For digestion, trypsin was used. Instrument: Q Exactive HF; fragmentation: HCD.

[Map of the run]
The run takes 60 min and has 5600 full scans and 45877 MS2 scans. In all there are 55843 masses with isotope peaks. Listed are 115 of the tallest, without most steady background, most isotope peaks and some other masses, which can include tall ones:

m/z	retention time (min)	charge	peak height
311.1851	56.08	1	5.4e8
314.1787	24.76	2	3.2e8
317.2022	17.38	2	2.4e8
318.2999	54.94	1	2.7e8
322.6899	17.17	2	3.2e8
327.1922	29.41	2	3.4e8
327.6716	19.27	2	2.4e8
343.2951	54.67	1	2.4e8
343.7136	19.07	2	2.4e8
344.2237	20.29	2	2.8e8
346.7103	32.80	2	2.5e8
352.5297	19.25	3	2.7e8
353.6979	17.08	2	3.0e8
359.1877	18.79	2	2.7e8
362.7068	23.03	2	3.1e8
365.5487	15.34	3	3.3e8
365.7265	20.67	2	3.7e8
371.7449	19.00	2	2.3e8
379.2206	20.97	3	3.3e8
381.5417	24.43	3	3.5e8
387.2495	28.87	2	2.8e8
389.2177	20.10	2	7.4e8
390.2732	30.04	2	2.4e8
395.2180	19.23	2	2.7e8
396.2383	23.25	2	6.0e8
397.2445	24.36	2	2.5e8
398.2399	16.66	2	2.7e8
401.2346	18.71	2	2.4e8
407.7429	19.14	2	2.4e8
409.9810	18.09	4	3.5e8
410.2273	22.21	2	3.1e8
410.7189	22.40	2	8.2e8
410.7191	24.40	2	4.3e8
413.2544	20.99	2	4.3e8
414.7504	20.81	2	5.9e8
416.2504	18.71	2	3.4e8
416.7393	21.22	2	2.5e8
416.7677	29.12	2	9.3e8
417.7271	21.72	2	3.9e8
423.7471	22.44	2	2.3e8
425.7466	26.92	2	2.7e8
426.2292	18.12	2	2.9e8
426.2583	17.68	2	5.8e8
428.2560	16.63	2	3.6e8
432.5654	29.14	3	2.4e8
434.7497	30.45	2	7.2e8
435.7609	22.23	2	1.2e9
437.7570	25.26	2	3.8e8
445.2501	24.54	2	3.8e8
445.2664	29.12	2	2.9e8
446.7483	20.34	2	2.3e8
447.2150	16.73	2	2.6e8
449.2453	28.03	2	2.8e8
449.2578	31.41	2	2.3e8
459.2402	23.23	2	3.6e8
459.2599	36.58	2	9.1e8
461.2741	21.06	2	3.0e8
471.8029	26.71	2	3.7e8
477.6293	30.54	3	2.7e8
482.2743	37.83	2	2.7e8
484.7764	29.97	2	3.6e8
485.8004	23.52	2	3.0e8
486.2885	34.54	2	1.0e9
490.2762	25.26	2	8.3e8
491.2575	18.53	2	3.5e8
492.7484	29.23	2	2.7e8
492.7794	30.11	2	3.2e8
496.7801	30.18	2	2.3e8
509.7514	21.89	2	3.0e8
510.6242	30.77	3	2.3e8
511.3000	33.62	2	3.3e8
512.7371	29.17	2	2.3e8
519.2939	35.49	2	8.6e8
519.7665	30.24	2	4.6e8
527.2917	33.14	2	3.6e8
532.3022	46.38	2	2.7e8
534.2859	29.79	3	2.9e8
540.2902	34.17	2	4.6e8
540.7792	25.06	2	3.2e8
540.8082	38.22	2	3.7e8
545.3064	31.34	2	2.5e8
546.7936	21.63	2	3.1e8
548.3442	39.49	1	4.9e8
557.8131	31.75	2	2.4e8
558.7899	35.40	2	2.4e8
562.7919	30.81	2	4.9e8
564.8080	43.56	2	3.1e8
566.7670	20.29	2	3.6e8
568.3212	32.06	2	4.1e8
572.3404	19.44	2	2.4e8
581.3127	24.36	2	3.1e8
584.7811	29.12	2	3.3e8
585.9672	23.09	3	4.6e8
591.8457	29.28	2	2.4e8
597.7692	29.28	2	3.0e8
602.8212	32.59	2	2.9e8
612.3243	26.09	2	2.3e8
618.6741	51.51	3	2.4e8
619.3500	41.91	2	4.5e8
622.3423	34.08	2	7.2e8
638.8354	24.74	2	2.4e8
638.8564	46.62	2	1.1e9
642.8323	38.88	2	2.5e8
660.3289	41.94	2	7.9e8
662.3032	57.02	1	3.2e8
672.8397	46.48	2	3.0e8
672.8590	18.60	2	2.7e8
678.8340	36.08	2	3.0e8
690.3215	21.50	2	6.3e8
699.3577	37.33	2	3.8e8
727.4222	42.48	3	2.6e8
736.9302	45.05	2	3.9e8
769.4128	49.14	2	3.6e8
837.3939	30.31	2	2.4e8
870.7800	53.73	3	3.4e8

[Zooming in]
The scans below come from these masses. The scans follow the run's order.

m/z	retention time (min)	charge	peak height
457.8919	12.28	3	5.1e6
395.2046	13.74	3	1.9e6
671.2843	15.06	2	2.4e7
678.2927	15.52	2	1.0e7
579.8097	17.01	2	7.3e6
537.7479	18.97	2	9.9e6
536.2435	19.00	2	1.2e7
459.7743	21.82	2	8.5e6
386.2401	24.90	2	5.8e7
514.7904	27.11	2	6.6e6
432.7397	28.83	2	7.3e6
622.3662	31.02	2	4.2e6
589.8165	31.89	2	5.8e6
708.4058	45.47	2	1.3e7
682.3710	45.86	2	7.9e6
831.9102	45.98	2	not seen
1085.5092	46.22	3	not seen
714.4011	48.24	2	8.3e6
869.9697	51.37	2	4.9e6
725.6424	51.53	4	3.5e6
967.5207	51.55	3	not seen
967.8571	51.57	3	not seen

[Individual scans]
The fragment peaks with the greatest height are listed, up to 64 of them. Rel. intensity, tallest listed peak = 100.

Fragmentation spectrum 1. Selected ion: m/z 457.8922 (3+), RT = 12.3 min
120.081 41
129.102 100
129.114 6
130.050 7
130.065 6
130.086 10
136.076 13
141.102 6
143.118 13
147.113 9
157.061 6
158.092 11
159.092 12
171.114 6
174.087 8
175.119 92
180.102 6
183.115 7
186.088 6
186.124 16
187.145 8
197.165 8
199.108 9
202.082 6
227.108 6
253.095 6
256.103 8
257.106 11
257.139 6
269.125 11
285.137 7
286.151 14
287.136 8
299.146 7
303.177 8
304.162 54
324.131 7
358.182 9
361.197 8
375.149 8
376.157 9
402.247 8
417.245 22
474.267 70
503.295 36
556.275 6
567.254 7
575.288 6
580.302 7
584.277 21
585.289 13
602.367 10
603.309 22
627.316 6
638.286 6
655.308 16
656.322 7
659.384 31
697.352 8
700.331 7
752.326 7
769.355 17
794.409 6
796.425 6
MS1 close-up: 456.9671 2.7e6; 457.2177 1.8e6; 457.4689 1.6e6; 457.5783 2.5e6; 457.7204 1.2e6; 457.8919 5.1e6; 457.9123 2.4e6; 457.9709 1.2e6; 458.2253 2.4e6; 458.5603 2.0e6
Peptide call: NSRPEANEGLER
Confidence: 0.99
Assigned peaks:
ion	m/z
Imm-R	129.114
int. GL-CO	143.118
y1-NH3	158.092
int. GL	171.114
a2	174.087
y1	175.119
int. AN	186.088
b2	202.082
y2-H2O	286.151
y2-NH3	287.136
y2	304.162
b3	358.182
y3	417.245
y4	474.267
b5-NH3	567.254
b5	584.277
y5	603.309
b6-NH3	638.286
y6-NH3	700.331
b7-NH3	752.326
b7	769.355

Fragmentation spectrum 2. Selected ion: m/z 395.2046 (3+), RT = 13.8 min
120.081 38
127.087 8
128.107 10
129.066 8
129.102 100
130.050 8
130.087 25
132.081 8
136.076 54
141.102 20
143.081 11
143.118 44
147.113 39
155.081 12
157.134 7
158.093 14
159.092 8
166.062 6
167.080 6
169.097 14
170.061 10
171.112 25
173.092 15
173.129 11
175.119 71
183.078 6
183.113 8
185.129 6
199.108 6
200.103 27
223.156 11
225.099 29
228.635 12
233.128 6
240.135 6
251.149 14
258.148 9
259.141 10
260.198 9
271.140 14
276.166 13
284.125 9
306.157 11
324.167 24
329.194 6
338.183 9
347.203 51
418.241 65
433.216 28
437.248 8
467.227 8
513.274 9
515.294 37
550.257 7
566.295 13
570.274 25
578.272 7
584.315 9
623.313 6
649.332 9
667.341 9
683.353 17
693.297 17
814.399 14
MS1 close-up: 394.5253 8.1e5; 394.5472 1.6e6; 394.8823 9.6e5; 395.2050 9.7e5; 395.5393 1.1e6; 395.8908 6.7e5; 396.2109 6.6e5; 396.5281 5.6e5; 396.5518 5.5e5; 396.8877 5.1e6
Peptide call: VAAQMLHGGGSR
Confidence: 0.99
Assigned peaks:
ion	m/z
a2	143.118
y1-NH3	158.093
b2	171.112
y1	175.119
int. AAQ	271.140
y5	433.216
y6	570.274
y7	683.353
y8	814.399

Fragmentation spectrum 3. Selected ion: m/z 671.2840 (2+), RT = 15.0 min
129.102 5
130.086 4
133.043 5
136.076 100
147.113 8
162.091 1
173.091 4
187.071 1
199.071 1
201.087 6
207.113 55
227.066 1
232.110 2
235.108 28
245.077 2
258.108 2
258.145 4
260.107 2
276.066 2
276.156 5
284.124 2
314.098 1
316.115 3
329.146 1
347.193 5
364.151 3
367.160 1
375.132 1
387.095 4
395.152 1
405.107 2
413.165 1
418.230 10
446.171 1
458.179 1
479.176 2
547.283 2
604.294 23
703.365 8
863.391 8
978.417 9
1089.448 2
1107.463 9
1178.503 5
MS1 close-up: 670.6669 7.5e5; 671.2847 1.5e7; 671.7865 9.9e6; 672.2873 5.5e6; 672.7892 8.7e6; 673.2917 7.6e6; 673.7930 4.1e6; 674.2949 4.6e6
Peptide call: YAEDC(+57.02)VGEAAEK
Confidence: 0.99
Assigned peaks:
ion	m/z
y1-H2O	129.102
y1-NH3	130.086
Imm-C(cam)	133.043
Imm-Y	136.076
y1	147.113
int. AE-CO	173.091
int. GE	187.071
int. AE	201.087
a2	207.113
int. ED-H2O	227.066
int. C(+57.02)V-CO	232.110
b2	235.108
int. ED	245.077
int. GEA	258.108
y2-H2O	258.145
int. C(+57.02)V	260.107
int. DC(+57.02)	276.066
y2	276.156
int. AED	316.115
int. GEAA	329.146
y3	347.193
b3	364.151
int. DC(+57.02)V	375.132
int. EDC(+57.02)-H2O	387.095
int. EDC(+57.02)	405.107
y4	418.230
int. C(+57.02)VGE	446.171
b4	479.176
y6	604.294
y7	703.365
y8	863.391
y9	978.417
y10-H2O	1089.448
y10	1107.463
y11	1178.503

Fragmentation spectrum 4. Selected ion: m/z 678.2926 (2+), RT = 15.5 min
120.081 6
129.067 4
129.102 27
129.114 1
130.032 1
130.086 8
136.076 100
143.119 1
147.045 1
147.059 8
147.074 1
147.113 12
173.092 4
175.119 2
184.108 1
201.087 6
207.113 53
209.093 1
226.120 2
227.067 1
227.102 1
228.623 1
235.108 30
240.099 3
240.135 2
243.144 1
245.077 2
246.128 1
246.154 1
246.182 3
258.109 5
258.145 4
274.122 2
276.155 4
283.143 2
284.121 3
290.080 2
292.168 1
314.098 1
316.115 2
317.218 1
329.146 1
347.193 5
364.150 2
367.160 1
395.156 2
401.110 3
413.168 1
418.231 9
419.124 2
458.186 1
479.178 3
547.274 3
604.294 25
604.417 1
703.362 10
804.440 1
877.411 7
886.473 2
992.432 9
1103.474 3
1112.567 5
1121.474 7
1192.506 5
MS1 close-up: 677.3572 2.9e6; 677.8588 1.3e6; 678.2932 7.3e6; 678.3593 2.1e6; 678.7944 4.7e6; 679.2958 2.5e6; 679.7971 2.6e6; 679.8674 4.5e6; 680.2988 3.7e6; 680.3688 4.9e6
Relative to scan 3, the neutral mass is about 14.02 Da heavier. The peaks in common include that scan's b3, b4, y1, y2, y3, y4, y6 and y7. Shifted by that mass: that scan's y8 to 877.411, y9 to 992.432, y10 to 1121.474, y11 to 1192.506.
Peptide call: YAEDC(+71.04)VGEAAEK
Confidence: 0.90
Assigned peaks:
ion	m/z
y1-H2O	129.102
y1-NH3	130.086
Imm-Y	136.076
y1	147.113
int. AE-CO	173.092
int. AE	201.087
a2	207.113
int. ED-H2O	227.067
b2	235.108
int. GEA-H2O	240.099
int. ED	245.077
int. C(+71.04)V-CO	246.128
int. GEA	258.109
y2-H2O	258.145
int. C(+71.04)V	274.122
y2	276.155
int. DC(+71.04)	290.080
int. AED	316.115
int. GEAA	329.146
y3	347.193
b3	364.150
int. EDC(+71.04)-H2O	401.110
y4	418.231
int. EDC(+71.04)	419.124
b4	479.178
y5	547.274
y6	604.294
y7	703.362
y8	877.411
y9	992.432
y10-H2O	1103.474
y10	1121.474
y11	1192.506

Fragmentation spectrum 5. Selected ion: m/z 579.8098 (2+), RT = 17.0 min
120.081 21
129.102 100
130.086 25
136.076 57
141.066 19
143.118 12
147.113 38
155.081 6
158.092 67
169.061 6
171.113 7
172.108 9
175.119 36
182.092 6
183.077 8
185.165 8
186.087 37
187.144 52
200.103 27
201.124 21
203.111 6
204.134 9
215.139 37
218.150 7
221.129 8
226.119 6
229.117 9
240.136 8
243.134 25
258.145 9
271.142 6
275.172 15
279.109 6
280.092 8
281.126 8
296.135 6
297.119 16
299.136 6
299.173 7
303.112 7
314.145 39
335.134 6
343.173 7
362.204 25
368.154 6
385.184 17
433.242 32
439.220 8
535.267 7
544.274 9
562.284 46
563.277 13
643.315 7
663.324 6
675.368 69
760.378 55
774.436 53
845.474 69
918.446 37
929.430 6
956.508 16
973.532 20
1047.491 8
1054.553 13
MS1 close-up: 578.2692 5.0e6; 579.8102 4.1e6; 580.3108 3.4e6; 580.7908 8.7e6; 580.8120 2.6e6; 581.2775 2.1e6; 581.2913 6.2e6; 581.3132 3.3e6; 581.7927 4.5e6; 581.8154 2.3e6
Peptide call: NAQAVIEASGAK
Confidence: 0.99
Assigned peaks:
ion	m/z
y1-H2O	129.102
y1-NH3	130.086
int. AV-CO	143.118
y1	147.113
a2	158.092
b2-NH3	169.061
int. AV	171.113
int. AQ-CO	172.108
b2	186.087
int. AQ	200.103
y2-NH3	201.124
int. IE-CO	215.139
y2	218.150
int. IE	243.134
y3-NH3	258.145
int. AQA	271.142
y3	275.172
b3-H2O	296.135
b3-NH3	297.119
int. QAV	299.173
b3	314.145
y4	362.204
b4-NH3	368.154
b4	385.184
y5	433.242
y6-H2O	544.274
y6	562.284
y7	675.368
y8	774.436
y9	845.474
y10-NH3	956.508
y10	973.532

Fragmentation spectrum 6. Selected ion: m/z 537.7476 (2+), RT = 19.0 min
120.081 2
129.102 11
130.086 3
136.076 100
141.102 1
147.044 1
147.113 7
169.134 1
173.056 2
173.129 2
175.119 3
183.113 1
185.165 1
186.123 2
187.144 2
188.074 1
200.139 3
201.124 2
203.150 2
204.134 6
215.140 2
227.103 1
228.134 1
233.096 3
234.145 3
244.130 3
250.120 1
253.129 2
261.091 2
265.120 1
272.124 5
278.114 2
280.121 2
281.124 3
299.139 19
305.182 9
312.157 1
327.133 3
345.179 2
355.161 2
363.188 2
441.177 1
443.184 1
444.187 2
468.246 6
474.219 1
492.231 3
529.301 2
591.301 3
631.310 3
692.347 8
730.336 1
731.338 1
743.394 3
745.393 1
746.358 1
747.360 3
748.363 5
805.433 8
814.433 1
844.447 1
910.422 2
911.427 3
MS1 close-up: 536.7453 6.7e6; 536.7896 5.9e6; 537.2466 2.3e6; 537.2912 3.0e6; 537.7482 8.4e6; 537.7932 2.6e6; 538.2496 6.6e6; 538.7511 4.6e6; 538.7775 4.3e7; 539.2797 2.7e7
Peptide call: YYNYYTGK as its M+3 isotope
Confidence: 0.99
Assigned peaks:
ion	m/z
y1-H2O	129.102
y1-NH3	130.086
Imm-Y	136.076
y1	147.113
y2-H2O	186.123
y2	204.134
int. YN-CO	250.120
int. YT	265.120
int. YN	278.114
a2	299.139
y3	305.182
b2	327.133
b3	441.177
y4	468.246
y5	631.310

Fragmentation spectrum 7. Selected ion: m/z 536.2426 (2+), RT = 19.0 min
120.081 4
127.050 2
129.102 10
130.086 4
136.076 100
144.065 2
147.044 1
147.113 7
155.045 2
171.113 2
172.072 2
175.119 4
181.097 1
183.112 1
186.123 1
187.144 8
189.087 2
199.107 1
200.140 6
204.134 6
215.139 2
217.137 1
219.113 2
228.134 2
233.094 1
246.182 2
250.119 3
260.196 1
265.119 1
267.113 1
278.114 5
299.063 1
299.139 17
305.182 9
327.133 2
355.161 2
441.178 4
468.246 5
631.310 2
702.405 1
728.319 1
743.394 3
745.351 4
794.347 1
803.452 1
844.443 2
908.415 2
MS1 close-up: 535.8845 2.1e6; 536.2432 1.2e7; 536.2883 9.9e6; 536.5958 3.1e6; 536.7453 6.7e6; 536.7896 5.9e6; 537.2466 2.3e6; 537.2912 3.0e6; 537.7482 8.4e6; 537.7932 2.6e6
Peptide call: YYNYYTGK
Confidence: 0.99
Assigned peaks:
ion	m/z
y1-H2O	129.102
y1-NH3	130.086
Imm-Y	136.076
y1	147.113
y2-H2O	186.123
y2	204.134
int. YN-CO	250.119
int. YT	265.119
int. YN	278.114
a2	299.139
y3	305.182
b2	327.133
b3	441.178
y4	468.246
y5	631.310
y6-NH3	728.319
y6	745.351
y7	908.415

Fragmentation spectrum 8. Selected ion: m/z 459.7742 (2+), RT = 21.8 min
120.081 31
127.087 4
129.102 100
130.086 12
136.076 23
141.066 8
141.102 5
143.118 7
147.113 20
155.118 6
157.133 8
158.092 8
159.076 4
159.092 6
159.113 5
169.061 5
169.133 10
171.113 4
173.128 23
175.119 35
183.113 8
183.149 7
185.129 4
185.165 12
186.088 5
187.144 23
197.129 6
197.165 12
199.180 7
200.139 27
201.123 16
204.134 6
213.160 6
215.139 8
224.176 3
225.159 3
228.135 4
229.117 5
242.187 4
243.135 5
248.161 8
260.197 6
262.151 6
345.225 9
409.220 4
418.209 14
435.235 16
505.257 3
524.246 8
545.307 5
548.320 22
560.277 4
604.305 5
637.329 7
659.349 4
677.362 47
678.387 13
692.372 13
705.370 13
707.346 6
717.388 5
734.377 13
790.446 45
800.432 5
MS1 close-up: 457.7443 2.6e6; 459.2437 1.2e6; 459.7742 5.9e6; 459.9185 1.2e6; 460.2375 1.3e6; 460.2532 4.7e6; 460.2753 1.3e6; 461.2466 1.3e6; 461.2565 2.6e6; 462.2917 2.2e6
Peptide call: KLELPYR
Confidence: 0.98
Assigned peaks:
ion	m/z
Imm-Y	136.076
y1-NH3	158.092
y1	175.119
b2-H2O	224.176
b2-NH3	225.159
b2	242.187
y3-NH3	418.209
y3	435.235
y4	548.320
y5-H2O	659.349
y5	677.362
y6	790.446

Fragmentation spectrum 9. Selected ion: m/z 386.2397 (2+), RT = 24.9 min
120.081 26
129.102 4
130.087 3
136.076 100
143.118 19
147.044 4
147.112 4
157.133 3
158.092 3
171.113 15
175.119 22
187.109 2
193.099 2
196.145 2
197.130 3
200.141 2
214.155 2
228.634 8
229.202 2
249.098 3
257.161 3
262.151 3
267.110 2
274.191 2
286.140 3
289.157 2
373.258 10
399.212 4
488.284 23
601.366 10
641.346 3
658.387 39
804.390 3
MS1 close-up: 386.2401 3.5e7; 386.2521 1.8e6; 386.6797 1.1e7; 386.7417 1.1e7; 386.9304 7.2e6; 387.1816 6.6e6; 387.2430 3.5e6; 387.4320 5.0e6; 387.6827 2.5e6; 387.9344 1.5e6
Peptide call: LGIDVVR
Confidence: 0.99
Assigned peaks:
ion	m/z
a2	143.118
y1-NH3	158.092
b2	171.113
y1	175.119
y2-NH3	257.161
y2	274.191
int. GID	286.140
y3	373.258
y4	488.284
y5	601.366
y6	658.387

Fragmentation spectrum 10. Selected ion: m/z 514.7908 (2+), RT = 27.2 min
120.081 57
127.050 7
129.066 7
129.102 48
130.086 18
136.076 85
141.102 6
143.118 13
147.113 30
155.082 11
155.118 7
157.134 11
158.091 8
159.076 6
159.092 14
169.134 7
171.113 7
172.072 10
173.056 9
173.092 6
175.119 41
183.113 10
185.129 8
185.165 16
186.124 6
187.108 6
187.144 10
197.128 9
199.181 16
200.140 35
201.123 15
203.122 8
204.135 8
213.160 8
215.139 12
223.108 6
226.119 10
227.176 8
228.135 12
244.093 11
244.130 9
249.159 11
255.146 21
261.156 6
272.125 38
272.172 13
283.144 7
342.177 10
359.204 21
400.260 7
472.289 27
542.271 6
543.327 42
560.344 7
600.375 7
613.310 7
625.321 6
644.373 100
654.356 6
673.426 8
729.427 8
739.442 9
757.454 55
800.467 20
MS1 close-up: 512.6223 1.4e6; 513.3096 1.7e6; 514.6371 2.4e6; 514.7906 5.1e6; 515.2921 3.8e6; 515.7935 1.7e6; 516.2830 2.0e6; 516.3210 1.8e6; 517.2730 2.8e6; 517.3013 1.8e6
Peptide call: GDVLTAISPR
Confidence: 0.99
Assigned peaks:
ion	m/z
y1-NH3	158.091
b2	173.056
y1	175.119
a3	244.130
y2-NH3	255.146
b3	272.125
y2	272.172
y3-NH3	342.177
y3	359.204
y4	472.289
y5	543.327
y6	644.373
y7-H2O	739.442
y7	757.454

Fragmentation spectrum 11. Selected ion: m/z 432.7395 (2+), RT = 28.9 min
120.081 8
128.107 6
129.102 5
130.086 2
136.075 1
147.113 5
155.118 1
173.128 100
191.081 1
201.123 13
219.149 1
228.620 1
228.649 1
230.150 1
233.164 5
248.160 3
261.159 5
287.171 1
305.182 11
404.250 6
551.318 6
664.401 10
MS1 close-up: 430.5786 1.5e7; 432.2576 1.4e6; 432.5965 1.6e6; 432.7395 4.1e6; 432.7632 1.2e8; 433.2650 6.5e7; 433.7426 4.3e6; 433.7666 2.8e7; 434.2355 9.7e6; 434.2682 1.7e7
Peptide call: unknown

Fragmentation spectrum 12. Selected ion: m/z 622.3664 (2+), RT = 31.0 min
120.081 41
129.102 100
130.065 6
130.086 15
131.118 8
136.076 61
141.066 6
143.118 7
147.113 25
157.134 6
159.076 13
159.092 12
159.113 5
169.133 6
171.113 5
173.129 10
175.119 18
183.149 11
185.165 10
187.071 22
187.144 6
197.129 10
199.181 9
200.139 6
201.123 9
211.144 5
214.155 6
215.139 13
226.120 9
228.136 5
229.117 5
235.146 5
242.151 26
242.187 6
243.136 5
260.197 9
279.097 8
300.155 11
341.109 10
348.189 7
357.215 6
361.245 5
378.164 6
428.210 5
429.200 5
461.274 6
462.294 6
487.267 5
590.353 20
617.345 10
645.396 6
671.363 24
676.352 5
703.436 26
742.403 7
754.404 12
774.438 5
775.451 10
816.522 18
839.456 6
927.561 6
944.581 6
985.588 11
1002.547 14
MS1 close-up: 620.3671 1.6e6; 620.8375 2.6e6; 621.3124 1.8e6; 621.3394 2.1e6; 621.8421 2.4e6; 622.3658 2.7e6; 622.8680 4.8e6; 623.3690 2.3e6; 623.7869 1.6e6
Peptide call: GEIQIIGATTLK
Confidence: 0.99
Assigned peaks:
ion	m/z
y1-H2O	129.102
y1-NH3	130.086
y1	147.113
a2	159.076
b2	187.071
int. IGA	242.151
y2-H2O	242.187
y2	260.197
b3	300.155
y3	361.245
b4	428.210
y4	462.294
y6	590.353
y7	703.436
y8	816.522
y9-NH3	927.561
y9	944.581

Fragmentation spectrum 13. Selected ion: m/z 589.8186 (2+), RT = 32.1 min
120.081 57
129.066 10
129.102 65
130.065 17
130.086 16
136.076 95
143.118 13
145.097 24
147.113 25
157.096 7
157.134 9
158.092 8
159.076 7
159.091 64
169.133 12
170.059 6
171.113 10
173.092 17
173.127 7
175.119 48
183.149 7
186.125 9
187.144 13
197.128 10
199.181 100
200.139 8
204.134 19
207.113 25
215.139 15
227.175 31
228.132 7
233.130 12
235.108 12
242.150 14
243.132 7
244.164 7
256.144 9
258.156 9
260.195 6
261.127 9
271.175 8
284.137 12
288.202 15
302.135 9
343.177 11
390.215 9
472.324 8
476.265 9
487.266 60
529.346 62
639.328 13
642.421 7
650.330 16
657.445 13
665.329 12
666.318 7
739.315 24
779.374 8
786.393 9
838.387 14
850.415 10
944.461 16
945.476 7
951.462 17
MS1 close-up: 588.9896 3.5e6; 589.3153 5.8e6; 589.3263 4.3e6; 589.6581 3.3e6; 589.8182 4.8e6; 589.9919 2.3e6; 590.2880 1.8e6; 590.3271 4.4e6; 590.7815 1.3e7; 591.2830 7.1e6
Peptide call: LLTAEYPWGK as its M+1 isotope
Confidence: 0.99
Assigned peaks:
ion	m/z
y1-H2O	129.102
y1-NH3	130.086
Imm-Y	136.076
y1	147.113
Imm-W	159.091
y2-H2O	186.125
a2	199.181
y2	204.134
b2	227.175
int. TAE	302.135
y3	390.215
y4	487.266
y5	650.330
y6	779.374
y7	850.415
y8	951.462

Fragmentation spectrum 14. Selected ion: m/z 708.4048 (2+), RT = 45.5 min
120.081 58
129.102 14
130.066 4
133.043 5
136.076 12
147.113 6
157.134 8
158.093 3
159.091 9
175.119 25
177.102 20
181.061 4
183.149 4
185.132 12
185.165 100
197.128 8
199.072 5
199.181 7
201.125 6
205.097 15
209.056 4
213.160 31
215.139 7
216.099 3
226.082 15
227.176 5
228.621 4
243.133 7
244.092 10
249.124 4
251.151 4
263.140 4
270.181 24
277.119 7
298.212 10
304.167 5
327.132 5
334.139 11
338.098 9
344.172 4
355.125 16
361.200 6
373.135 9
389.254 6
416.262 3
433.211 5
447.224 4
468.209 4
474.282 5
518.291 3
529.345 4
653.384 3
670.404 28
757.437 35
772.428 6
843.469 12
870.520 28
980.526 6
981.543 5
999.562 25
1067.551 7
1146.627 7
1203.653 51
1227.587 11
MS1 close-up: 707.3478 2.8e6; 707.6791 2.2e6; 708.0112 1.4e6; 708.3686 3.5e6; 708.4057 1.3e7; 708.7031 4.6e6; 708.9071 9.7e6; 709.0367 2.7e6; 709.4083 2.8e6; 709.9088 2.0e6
Peptide call: IVGFELSPVLWR
Confidence: 0.99
Assigned peaks:
ion	m/z
Imm-F	120.081
y1-NH3	158.093
Imm-W	159.091
y1	175.119
int. GF-CO	177.102
a2	185.165
int. PV	197.128
int. LS	201.125
int. GF	205.097
b2	213.160
int. EL-CO	215.139
int. EL	243.133
int. FE-CO	249.124
b3	270.181
int. FE	277.119
int. VGF	304.167
int. GFE	334.139
y2-NH3	344.172
y2	361.200
int. VGFE	433.211
int. GFEL	447.224
y3	474.282
y5	670.404
y6	757.437
b8	843.469
y7	870.520
y8-H2O	981.543
y8	999.562
y9	1146.627
y10	1203.653

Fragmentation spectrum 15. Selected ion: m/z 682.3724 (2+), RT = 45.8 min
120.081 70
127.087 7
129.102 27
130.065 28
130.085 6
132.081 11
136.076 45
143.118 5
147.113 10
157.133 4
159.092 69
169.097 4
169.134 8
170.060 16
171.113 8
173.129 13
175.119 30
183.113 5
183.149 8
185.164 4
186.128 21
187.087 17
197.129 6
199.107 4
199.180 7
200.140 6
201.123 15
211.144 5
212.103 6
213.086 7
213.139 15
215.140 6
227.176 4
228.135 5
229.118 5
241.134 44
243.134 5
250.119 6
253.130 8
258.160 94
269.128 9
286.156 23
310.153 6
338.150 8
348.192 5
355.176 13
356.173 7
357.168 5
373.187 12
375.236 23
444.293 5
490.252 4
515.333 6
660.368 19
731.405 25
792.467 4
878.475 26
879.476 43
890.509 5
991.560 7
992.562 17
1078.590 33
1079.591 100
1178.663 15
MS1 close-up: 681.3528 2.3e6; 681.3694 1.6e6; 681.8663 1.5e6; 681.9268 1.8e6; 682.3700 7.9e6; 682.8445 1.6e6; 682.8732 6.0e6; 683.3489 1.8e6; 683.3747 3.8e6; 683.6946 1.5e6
Peptide call: WVSLFAGLDSIR
Confidence: 0.99
Assigned peaks:
ion	m/z
Imm-F	120.081
int. GL-CO	143.118
Imm-W	159.092
int. GL	171.113
int. SL-CO	173.129
y1	175.119
int. SL-H2O	183.113
int. SL	201.123
int. LD	229.118
a2	258.160
b2	286.156
int. SLF	348.192
b3-H2O	355.176
b3	373.187
y3	375.236
y6	660.368
y7	731.405
y8	878.475
y9	991.560
y10	1078.590

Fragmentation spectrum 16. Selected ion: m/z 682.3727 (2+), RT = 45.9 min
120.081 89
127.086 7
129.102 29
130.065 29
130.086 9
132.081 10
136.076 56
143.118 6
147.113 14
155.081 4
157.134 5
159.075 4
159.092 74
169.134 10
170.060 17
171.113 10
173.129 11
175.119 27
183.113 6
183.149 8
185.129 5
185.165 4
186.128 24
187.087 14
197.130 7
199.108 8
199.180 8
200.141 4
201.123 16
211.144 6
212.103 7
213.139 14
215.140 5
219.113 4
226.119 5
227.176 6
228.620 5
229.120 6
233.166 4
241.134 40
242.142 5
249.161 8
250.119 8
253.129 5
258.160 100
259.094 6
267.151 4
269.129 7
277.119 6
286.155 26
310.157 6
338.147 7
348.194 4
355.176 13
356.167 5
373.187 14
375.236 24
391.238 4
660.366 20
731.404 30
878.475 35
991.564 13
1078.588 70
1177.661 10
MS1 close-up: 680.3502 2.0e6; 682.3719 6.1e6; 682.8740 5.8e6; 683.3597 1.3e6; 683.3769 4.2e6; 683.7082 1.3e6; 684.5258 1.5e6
Same precursor as scan 15 and at about the same time. The peaks in common include that scan's b3, y1, y3, y6, y7, y8, y9 and y10.
Peptide call: WVSLFAGLDSIR
Confidence: 0.99
Assigned peaks:
ion	m/z
Imm-F	120.081
int. GL-CO	143.118
Imm-W	159.092
int. GL	171.113
int. SL-CO	173.129
y1	175.119
int. SL-H2O	183.113
int. SL	201.123
int. FA	219.113
int. LD	229.120
a2	258.160
b2	286.155
int. SLF	348.194
b3-H2O	355.176
b3	373.187
y3	375.236
y6	660.366
y7	731.404
y8	878.475
y9	991.564
y10	1078.588
y11	1177.661

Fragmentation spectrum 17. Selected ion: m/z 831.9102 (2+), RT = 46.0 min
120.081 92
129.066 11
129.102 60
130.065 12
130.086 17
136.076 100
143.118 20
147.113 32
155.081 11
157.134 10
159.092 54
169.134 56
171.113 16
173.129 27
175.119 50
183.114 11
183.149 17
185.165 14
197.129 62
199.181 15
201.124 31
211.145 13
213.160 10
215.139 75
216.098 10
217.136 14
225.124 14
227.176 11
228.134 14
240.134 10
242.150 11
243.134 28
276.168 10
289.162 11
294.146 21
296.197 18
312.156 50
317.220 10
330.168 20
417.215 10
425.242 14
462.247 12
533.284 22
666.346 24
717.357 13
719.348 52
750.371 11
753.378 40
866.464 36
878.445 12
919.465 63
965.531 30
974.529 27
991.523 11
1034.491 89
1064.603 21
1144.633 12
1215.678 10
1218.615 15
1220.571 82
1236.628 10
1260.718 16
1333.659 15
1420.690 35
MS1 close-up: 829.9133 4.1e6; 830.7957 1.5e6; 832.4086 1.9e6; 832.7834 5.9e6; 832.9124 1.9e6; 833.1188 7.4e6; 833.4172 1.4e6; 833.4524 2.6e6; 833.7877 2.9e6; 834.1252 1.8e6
Peptide call: EISLWDSLGEAWTR
Confidence: 0.99
Assigned peaks:
ion	m/z
Imm-W	159.092
y1	175.119
a2	215.139
b2-H2O	225.124
b2	243.134
y2	276.168
b3-H2O	312.156
b3	330.168
b4-H2O	425.242
y3	462.247
y4	533.284
y6	719.348
y8	919.465
y9	1034.491
y10	1220.571
y11	1333.659
y12	1420.690
Probably co-isolated: YGPVFSVQLGSTPVVVLSGYEAVK [z=3] - y1 147.113, y3 317.220, b4 417.215, y6 666.346, y7 753.378, y8 866.464, b8 878.445, y9 965.531, b9 991.523, y10 1064.603, b12 1236.628, y12 1260.718

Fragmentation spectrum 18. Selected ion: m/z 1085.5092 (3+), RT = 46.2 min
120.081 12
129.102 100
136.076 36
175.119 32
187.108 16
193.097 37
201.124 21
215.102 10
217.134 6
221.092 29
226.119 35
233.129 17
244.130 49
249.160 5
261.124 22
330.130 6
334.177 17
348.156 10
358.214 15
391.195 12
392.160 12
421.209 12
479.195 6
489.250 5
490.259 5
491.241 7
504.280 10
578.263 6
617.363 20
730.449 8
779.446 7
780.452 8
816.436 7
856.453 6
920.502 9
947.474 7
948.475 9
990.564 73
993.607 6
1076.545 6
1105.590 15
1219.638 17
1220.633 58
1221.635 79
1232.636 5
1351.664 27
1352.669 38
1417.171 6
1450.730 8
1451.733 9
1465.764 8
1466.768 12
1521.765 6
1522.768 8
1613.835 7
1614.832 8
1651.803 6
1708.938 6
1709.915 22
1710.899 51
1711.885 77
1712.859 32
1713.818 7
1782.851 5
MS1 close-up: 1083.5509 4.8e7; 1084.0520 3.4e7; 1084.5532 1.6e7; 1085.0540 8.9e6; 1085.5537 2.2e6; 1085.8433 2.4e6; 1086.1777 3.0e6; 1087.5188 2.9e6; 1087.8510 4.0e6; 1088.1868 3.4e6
Peptide call: GYISPYMVTDTDKMEAVMDDPYILITDR as its M+2 isotope
Confidence: 0.99
Assigned peaks:
ion	m/z
Imm-Y	136.076
y1	175.119
a2	193.097
b2	221.092
y4-NH3^2	244.130
b3	334.177
int. SPY	348.156
y3	391.195
b4	421.209
int. SPYM	479.195
y4	504.280
y5	617.363
y6	730.449
y8	990.564
y9	1105.590
y11	1351.664
y11 M+1	1352.669
y12	1450.730
y12 M+1	1451.733
y13	1521.765
y13 M+1	1522.768

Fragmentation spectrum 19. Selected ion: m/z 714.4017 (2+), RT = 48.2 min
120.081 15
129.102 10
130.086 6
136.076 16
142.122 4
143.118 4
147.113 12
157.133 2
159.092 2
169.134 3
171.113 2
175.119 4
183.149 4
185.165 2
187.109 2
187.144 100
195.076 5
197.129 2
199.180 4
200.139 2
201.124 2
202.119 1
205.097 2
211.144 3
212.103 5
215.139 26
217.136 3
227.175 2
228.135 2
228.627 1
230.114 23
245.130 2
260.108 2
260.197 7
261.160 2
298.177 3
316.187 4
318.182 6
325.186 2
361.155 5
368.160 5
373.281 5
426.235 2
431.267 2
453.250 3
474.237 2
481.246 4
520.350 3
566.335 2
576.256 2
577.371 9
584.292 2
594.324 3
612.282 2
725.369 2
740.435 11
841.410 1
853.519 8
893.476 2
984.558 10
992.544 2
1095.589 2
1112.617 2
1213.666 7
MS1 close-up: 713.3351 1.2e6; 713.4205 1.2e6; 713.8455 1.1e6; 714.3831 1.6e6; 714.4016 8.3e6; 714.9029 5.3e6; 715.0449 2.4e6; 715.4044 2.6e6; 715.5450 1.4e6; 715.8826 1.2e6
Peptide call: TITQMLYGFLIK
Confidence: 0.99
Assigned peaks:
ion	m/z
Imm-F	120.081
y1-H2O	129.102
y1-NH3	130.086
Imm-Y	136.076
y1	147.113
a2	187.144
b2-H2O	197.129
int. LI-CO	199.180
int. TQ-CO	202.119
int. GF	205.097
int. TQ-H2O	212.103
b2	215.139
int. ML-CO	217.136
int. LI	227.175
int. TQ	230.114
int. ML	245.130
int. QM	260.108
y2	260.197
int. FL	261.160
b3-H2O	298.177
b3	316.187
int. GFL	318.182
int. TQM	361.155
int. YGF	368.160
y3	373.281
b4-H2O	426.235
int. GFLI	431.267
int. ITQM	474.237
int. LYGF	481.246
y4	520.350
y5	577.371
y6	740.435
y7	853.519
y8	984.558
y9-NH3	1095.589
y9	1112.617
y10	1213.666

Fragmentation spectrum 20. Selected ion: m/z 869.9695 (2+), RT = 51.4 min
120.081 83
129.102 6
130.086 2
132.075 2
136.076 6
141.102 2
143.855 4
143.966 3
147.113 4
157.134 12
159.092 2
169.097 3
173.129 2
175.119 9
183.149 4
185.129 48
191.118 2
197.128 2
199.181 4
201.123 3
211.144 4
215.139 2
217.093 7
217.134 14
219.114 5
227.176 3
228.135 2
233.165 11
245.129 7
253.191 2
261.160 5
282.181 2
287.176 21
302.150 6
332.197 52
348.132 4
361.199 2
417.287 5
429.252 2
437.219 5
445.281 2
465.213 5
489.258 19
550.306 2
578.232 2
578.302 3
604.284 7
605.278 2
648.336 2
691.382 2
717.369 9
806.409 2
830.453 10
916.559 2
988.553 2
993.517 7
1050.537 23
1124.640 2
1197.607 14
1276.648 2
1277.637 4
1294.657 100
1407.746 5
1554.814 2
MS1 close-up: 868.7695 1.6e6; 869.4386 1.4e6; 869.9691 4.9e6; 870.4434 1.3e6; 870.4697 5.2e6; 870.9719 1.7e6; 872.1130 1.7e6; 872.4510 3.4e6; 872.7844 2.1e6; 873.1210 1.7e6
Peptide call: IAFLPFGYLIDQWR
Confidence: 0.99
Assigned peaks:
ion	m/z
Imm-F	120.081
Imm-Y	136.076
a2	157.134
Imm-W	159.092
y1	175.119
int. LP-CO	183.149
b2	185.129
int. AF-CO	191.118
int. LI-CO	199.181
int. LP	211.144
int. PF-CO	217.134
int. AF	219.114
int. LI	227.176
int. FL-CO	233.165
int. PF	245.129
int. FL	261.160
int. PFG	302.150
b3	332.197
y2	361.199
a4	417.287
int. AFLP	429.252
b4	445.281
int. PFGY	465.213
y3	489.258
int. PFGYL	578.302
y4	604.284
int. PFGYLI	691.382
y5	717.369
y6	830.453
y7	993.517
y8	1050.537
y9	1197.607
y10-H2O	1276.648
y10-NH3	1277.637
y10	1294.657
y11	1407.746
y12	1554.814

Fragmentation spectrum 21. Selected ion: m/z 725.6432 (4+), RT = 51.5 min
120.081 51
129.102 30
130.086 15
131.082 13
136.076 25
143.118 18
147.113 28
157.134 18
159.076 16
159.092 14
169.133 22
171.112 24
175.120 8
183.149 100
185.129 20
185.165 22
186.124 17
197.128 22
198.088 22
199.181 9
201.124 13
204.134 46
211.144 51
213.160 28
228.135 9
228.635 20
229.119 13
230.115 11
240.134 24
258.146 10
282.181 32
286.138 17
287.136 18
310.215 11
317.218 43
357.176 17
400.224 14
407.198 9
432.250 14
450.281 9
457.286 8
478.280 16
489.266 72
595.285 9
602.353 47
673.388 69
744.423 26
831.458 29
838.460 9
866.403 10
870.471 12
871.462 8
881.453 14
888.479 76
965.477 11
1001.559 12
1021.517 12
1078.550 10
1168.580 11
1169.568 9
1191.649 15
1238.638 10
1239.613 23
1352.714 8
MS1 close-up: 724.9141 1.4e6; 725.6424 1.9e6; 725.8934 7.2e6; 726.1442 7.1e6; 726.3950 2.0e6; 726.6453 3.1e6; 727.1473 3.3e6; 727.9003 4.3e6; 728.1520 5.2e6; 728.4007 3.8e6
Peptide call: GLLGHSDADVLLHAISDALLGSAALGDIGK
Confidence: 0.99
Assigned peaks:
ion	m/z
y1-H2O	129.102
y1-NH3	130.086
int. SA-CO	131.082
a2	143.118
y1	147.113
int. AI-CO	157.134
int. SA	159.076
b2	171.112
int. AI	185.129
int. VL-CO	185.165
y2-H2O	186.124
int. IS	201.124
y2	204.134
int. VL	213.160
int. DI	229.119
int. SAA	230.115
int. LGS-H2O	240.134
int. LGS	258.146
int. ADV	286.138
int. GSAA	287.136
y3	317.218
int. ALGD	357.176
y4	432.250
a5	450.281
b5	478.280
y5	489.266
y6	602.353
y7	673.388
y8	744.423
y9	831.458
b9	866.403
y10-H2O	870.471
y10-NH3	871.462
y10	888.479
b10	965.477
y11	1001.559
b11	1078.550
b12	1191.649

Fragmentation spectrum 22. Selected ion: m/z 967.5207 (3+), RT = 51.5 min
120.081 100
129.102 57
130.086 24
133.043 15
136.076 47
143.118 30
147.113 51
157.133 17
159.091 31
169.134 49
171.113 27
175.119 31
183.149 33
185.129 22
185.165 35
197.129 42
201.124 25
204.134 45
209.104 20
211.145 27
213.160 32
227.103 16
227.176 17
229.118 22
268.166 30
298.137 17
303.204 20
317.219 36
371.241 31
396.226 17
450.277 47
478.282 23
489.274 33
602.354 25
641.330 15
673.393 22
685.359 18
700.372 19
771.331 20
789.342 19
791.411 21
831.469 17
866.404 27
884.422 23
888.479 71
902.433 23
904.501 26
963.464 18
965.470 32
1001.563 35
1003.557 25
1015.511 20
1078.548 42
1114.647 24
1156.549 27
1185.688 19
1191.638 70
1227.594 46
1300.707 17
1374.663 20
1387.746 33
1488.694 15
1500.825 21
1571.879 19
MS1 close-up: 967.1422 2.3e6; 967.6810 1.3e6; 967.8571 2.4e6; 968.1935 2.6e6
Peptide call: GLLGHSDADVLLHAISDALLGSAALGDIGK as its M+1 isotope
Confidence: 0.99
Assigned peaks:
ion	m/z
y1-H2O	129.102
y1-NH3	130.086
a2	143.118
y1	147.113
int. AI-CO	157.133
b2	171.113
int. AI	185.129
int. VL-CO	185.165
int. IS	201.124
y2	204.134
int. HA	209.104
int. VL	213.160
int. LL	227.176
int. DI	229.118
y3	317.219
b5	478.282
y6	602.354
y7	673.393
b14^2	700.372
b9	866.404
y10	888.479
b10	965.470
y11	1001.563
b11	1078.548
y12	1114.647
y13	1185.688
b12	1191.638
y14	1300.707
y15	1387.746
y16	1500.825
y17	1571.879

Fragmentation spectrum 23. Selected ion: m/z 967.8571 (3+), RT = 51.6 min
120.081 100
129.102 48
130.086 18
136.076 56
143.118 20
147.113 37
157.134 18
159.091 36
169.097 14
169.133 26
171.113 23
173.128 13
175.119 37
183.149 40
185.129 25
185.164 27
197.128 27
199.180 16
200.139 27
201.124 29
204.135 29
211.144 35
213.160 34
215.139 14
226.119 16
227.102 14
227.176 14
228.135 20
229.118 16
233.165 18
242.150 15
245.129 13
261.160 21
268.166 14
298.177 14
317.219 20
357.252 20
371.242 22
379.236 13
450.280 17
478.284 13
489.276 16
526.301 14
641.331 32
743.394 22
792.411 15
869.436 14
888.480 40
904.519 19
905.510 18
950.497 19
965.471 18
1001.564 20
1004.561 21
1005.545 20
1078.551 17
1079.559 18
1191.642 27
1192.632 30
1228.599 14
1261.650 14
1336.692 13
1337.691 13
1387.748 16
Peptide call: GLLGHSDADVLLHAISDALLGSAALGDIGK as its M+2 isotope
Confidence: 0.90
Assigned peaks:
ion	m/z
y1-H2O	129.102
y1-NH3	130.086
a2	143.118
y1	147.113
b2	171.113
y2	204.135
int. ALG	242.150
y3	317.219
a5	450.280
b5	478.284
y10	888.480
b10	965.471
y11	1001.564
b11	1078.551
b11 M+1	1079.559
b12	1191.642
y15	1387.748

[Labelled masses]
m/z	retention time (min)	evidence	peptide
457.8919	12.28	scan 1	NSRPEANEGLER
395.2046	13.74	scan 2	VAAQMLHGGGSR
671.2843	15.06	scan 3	YAEDC(+57.02)VGEAAEK
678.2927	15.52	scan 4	YAEDC(+71.04)VGEAAEK
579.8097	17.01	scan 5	NAQAVIEASGAK
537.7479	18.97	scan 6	YYNYYTGK as its M+3 isotope
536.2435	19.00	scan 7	YYNYYTGK
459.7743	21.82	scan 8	KLELPYR
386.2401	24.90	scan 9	LGIDVVR
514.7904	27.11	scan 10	GDVLTAISPR
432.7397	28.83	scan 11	unlabelled
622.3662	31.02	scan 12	GEIQIIGATTLK
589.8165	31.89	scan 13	LLTAEYPWGK as its M+1 isotope
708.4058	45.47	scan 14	IVGFELSPVLWR
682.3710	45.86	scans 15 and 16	WVSLFAGLDSIR
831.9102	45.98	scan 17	EISLWDSLGEAWTR
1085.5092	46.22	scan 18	GYISPYMVTDTDKMEAVMDDPYILITDR as its M+2 isotope
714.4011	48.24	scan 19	TITQMLYGFLIK
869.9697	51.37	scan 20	IAFLPFGYLIDQWR
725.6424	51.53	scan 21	GLLGHSDADVLLHAISDALLGSAALGDIGK
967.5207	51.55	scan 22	GLLGHSDADVLLHAISDALLGSAALGDIGK as its M+1 isotope
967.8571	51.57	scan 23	GLLGHSDADVLLHAISDALLGSAALGDIGK as its M+2 isotope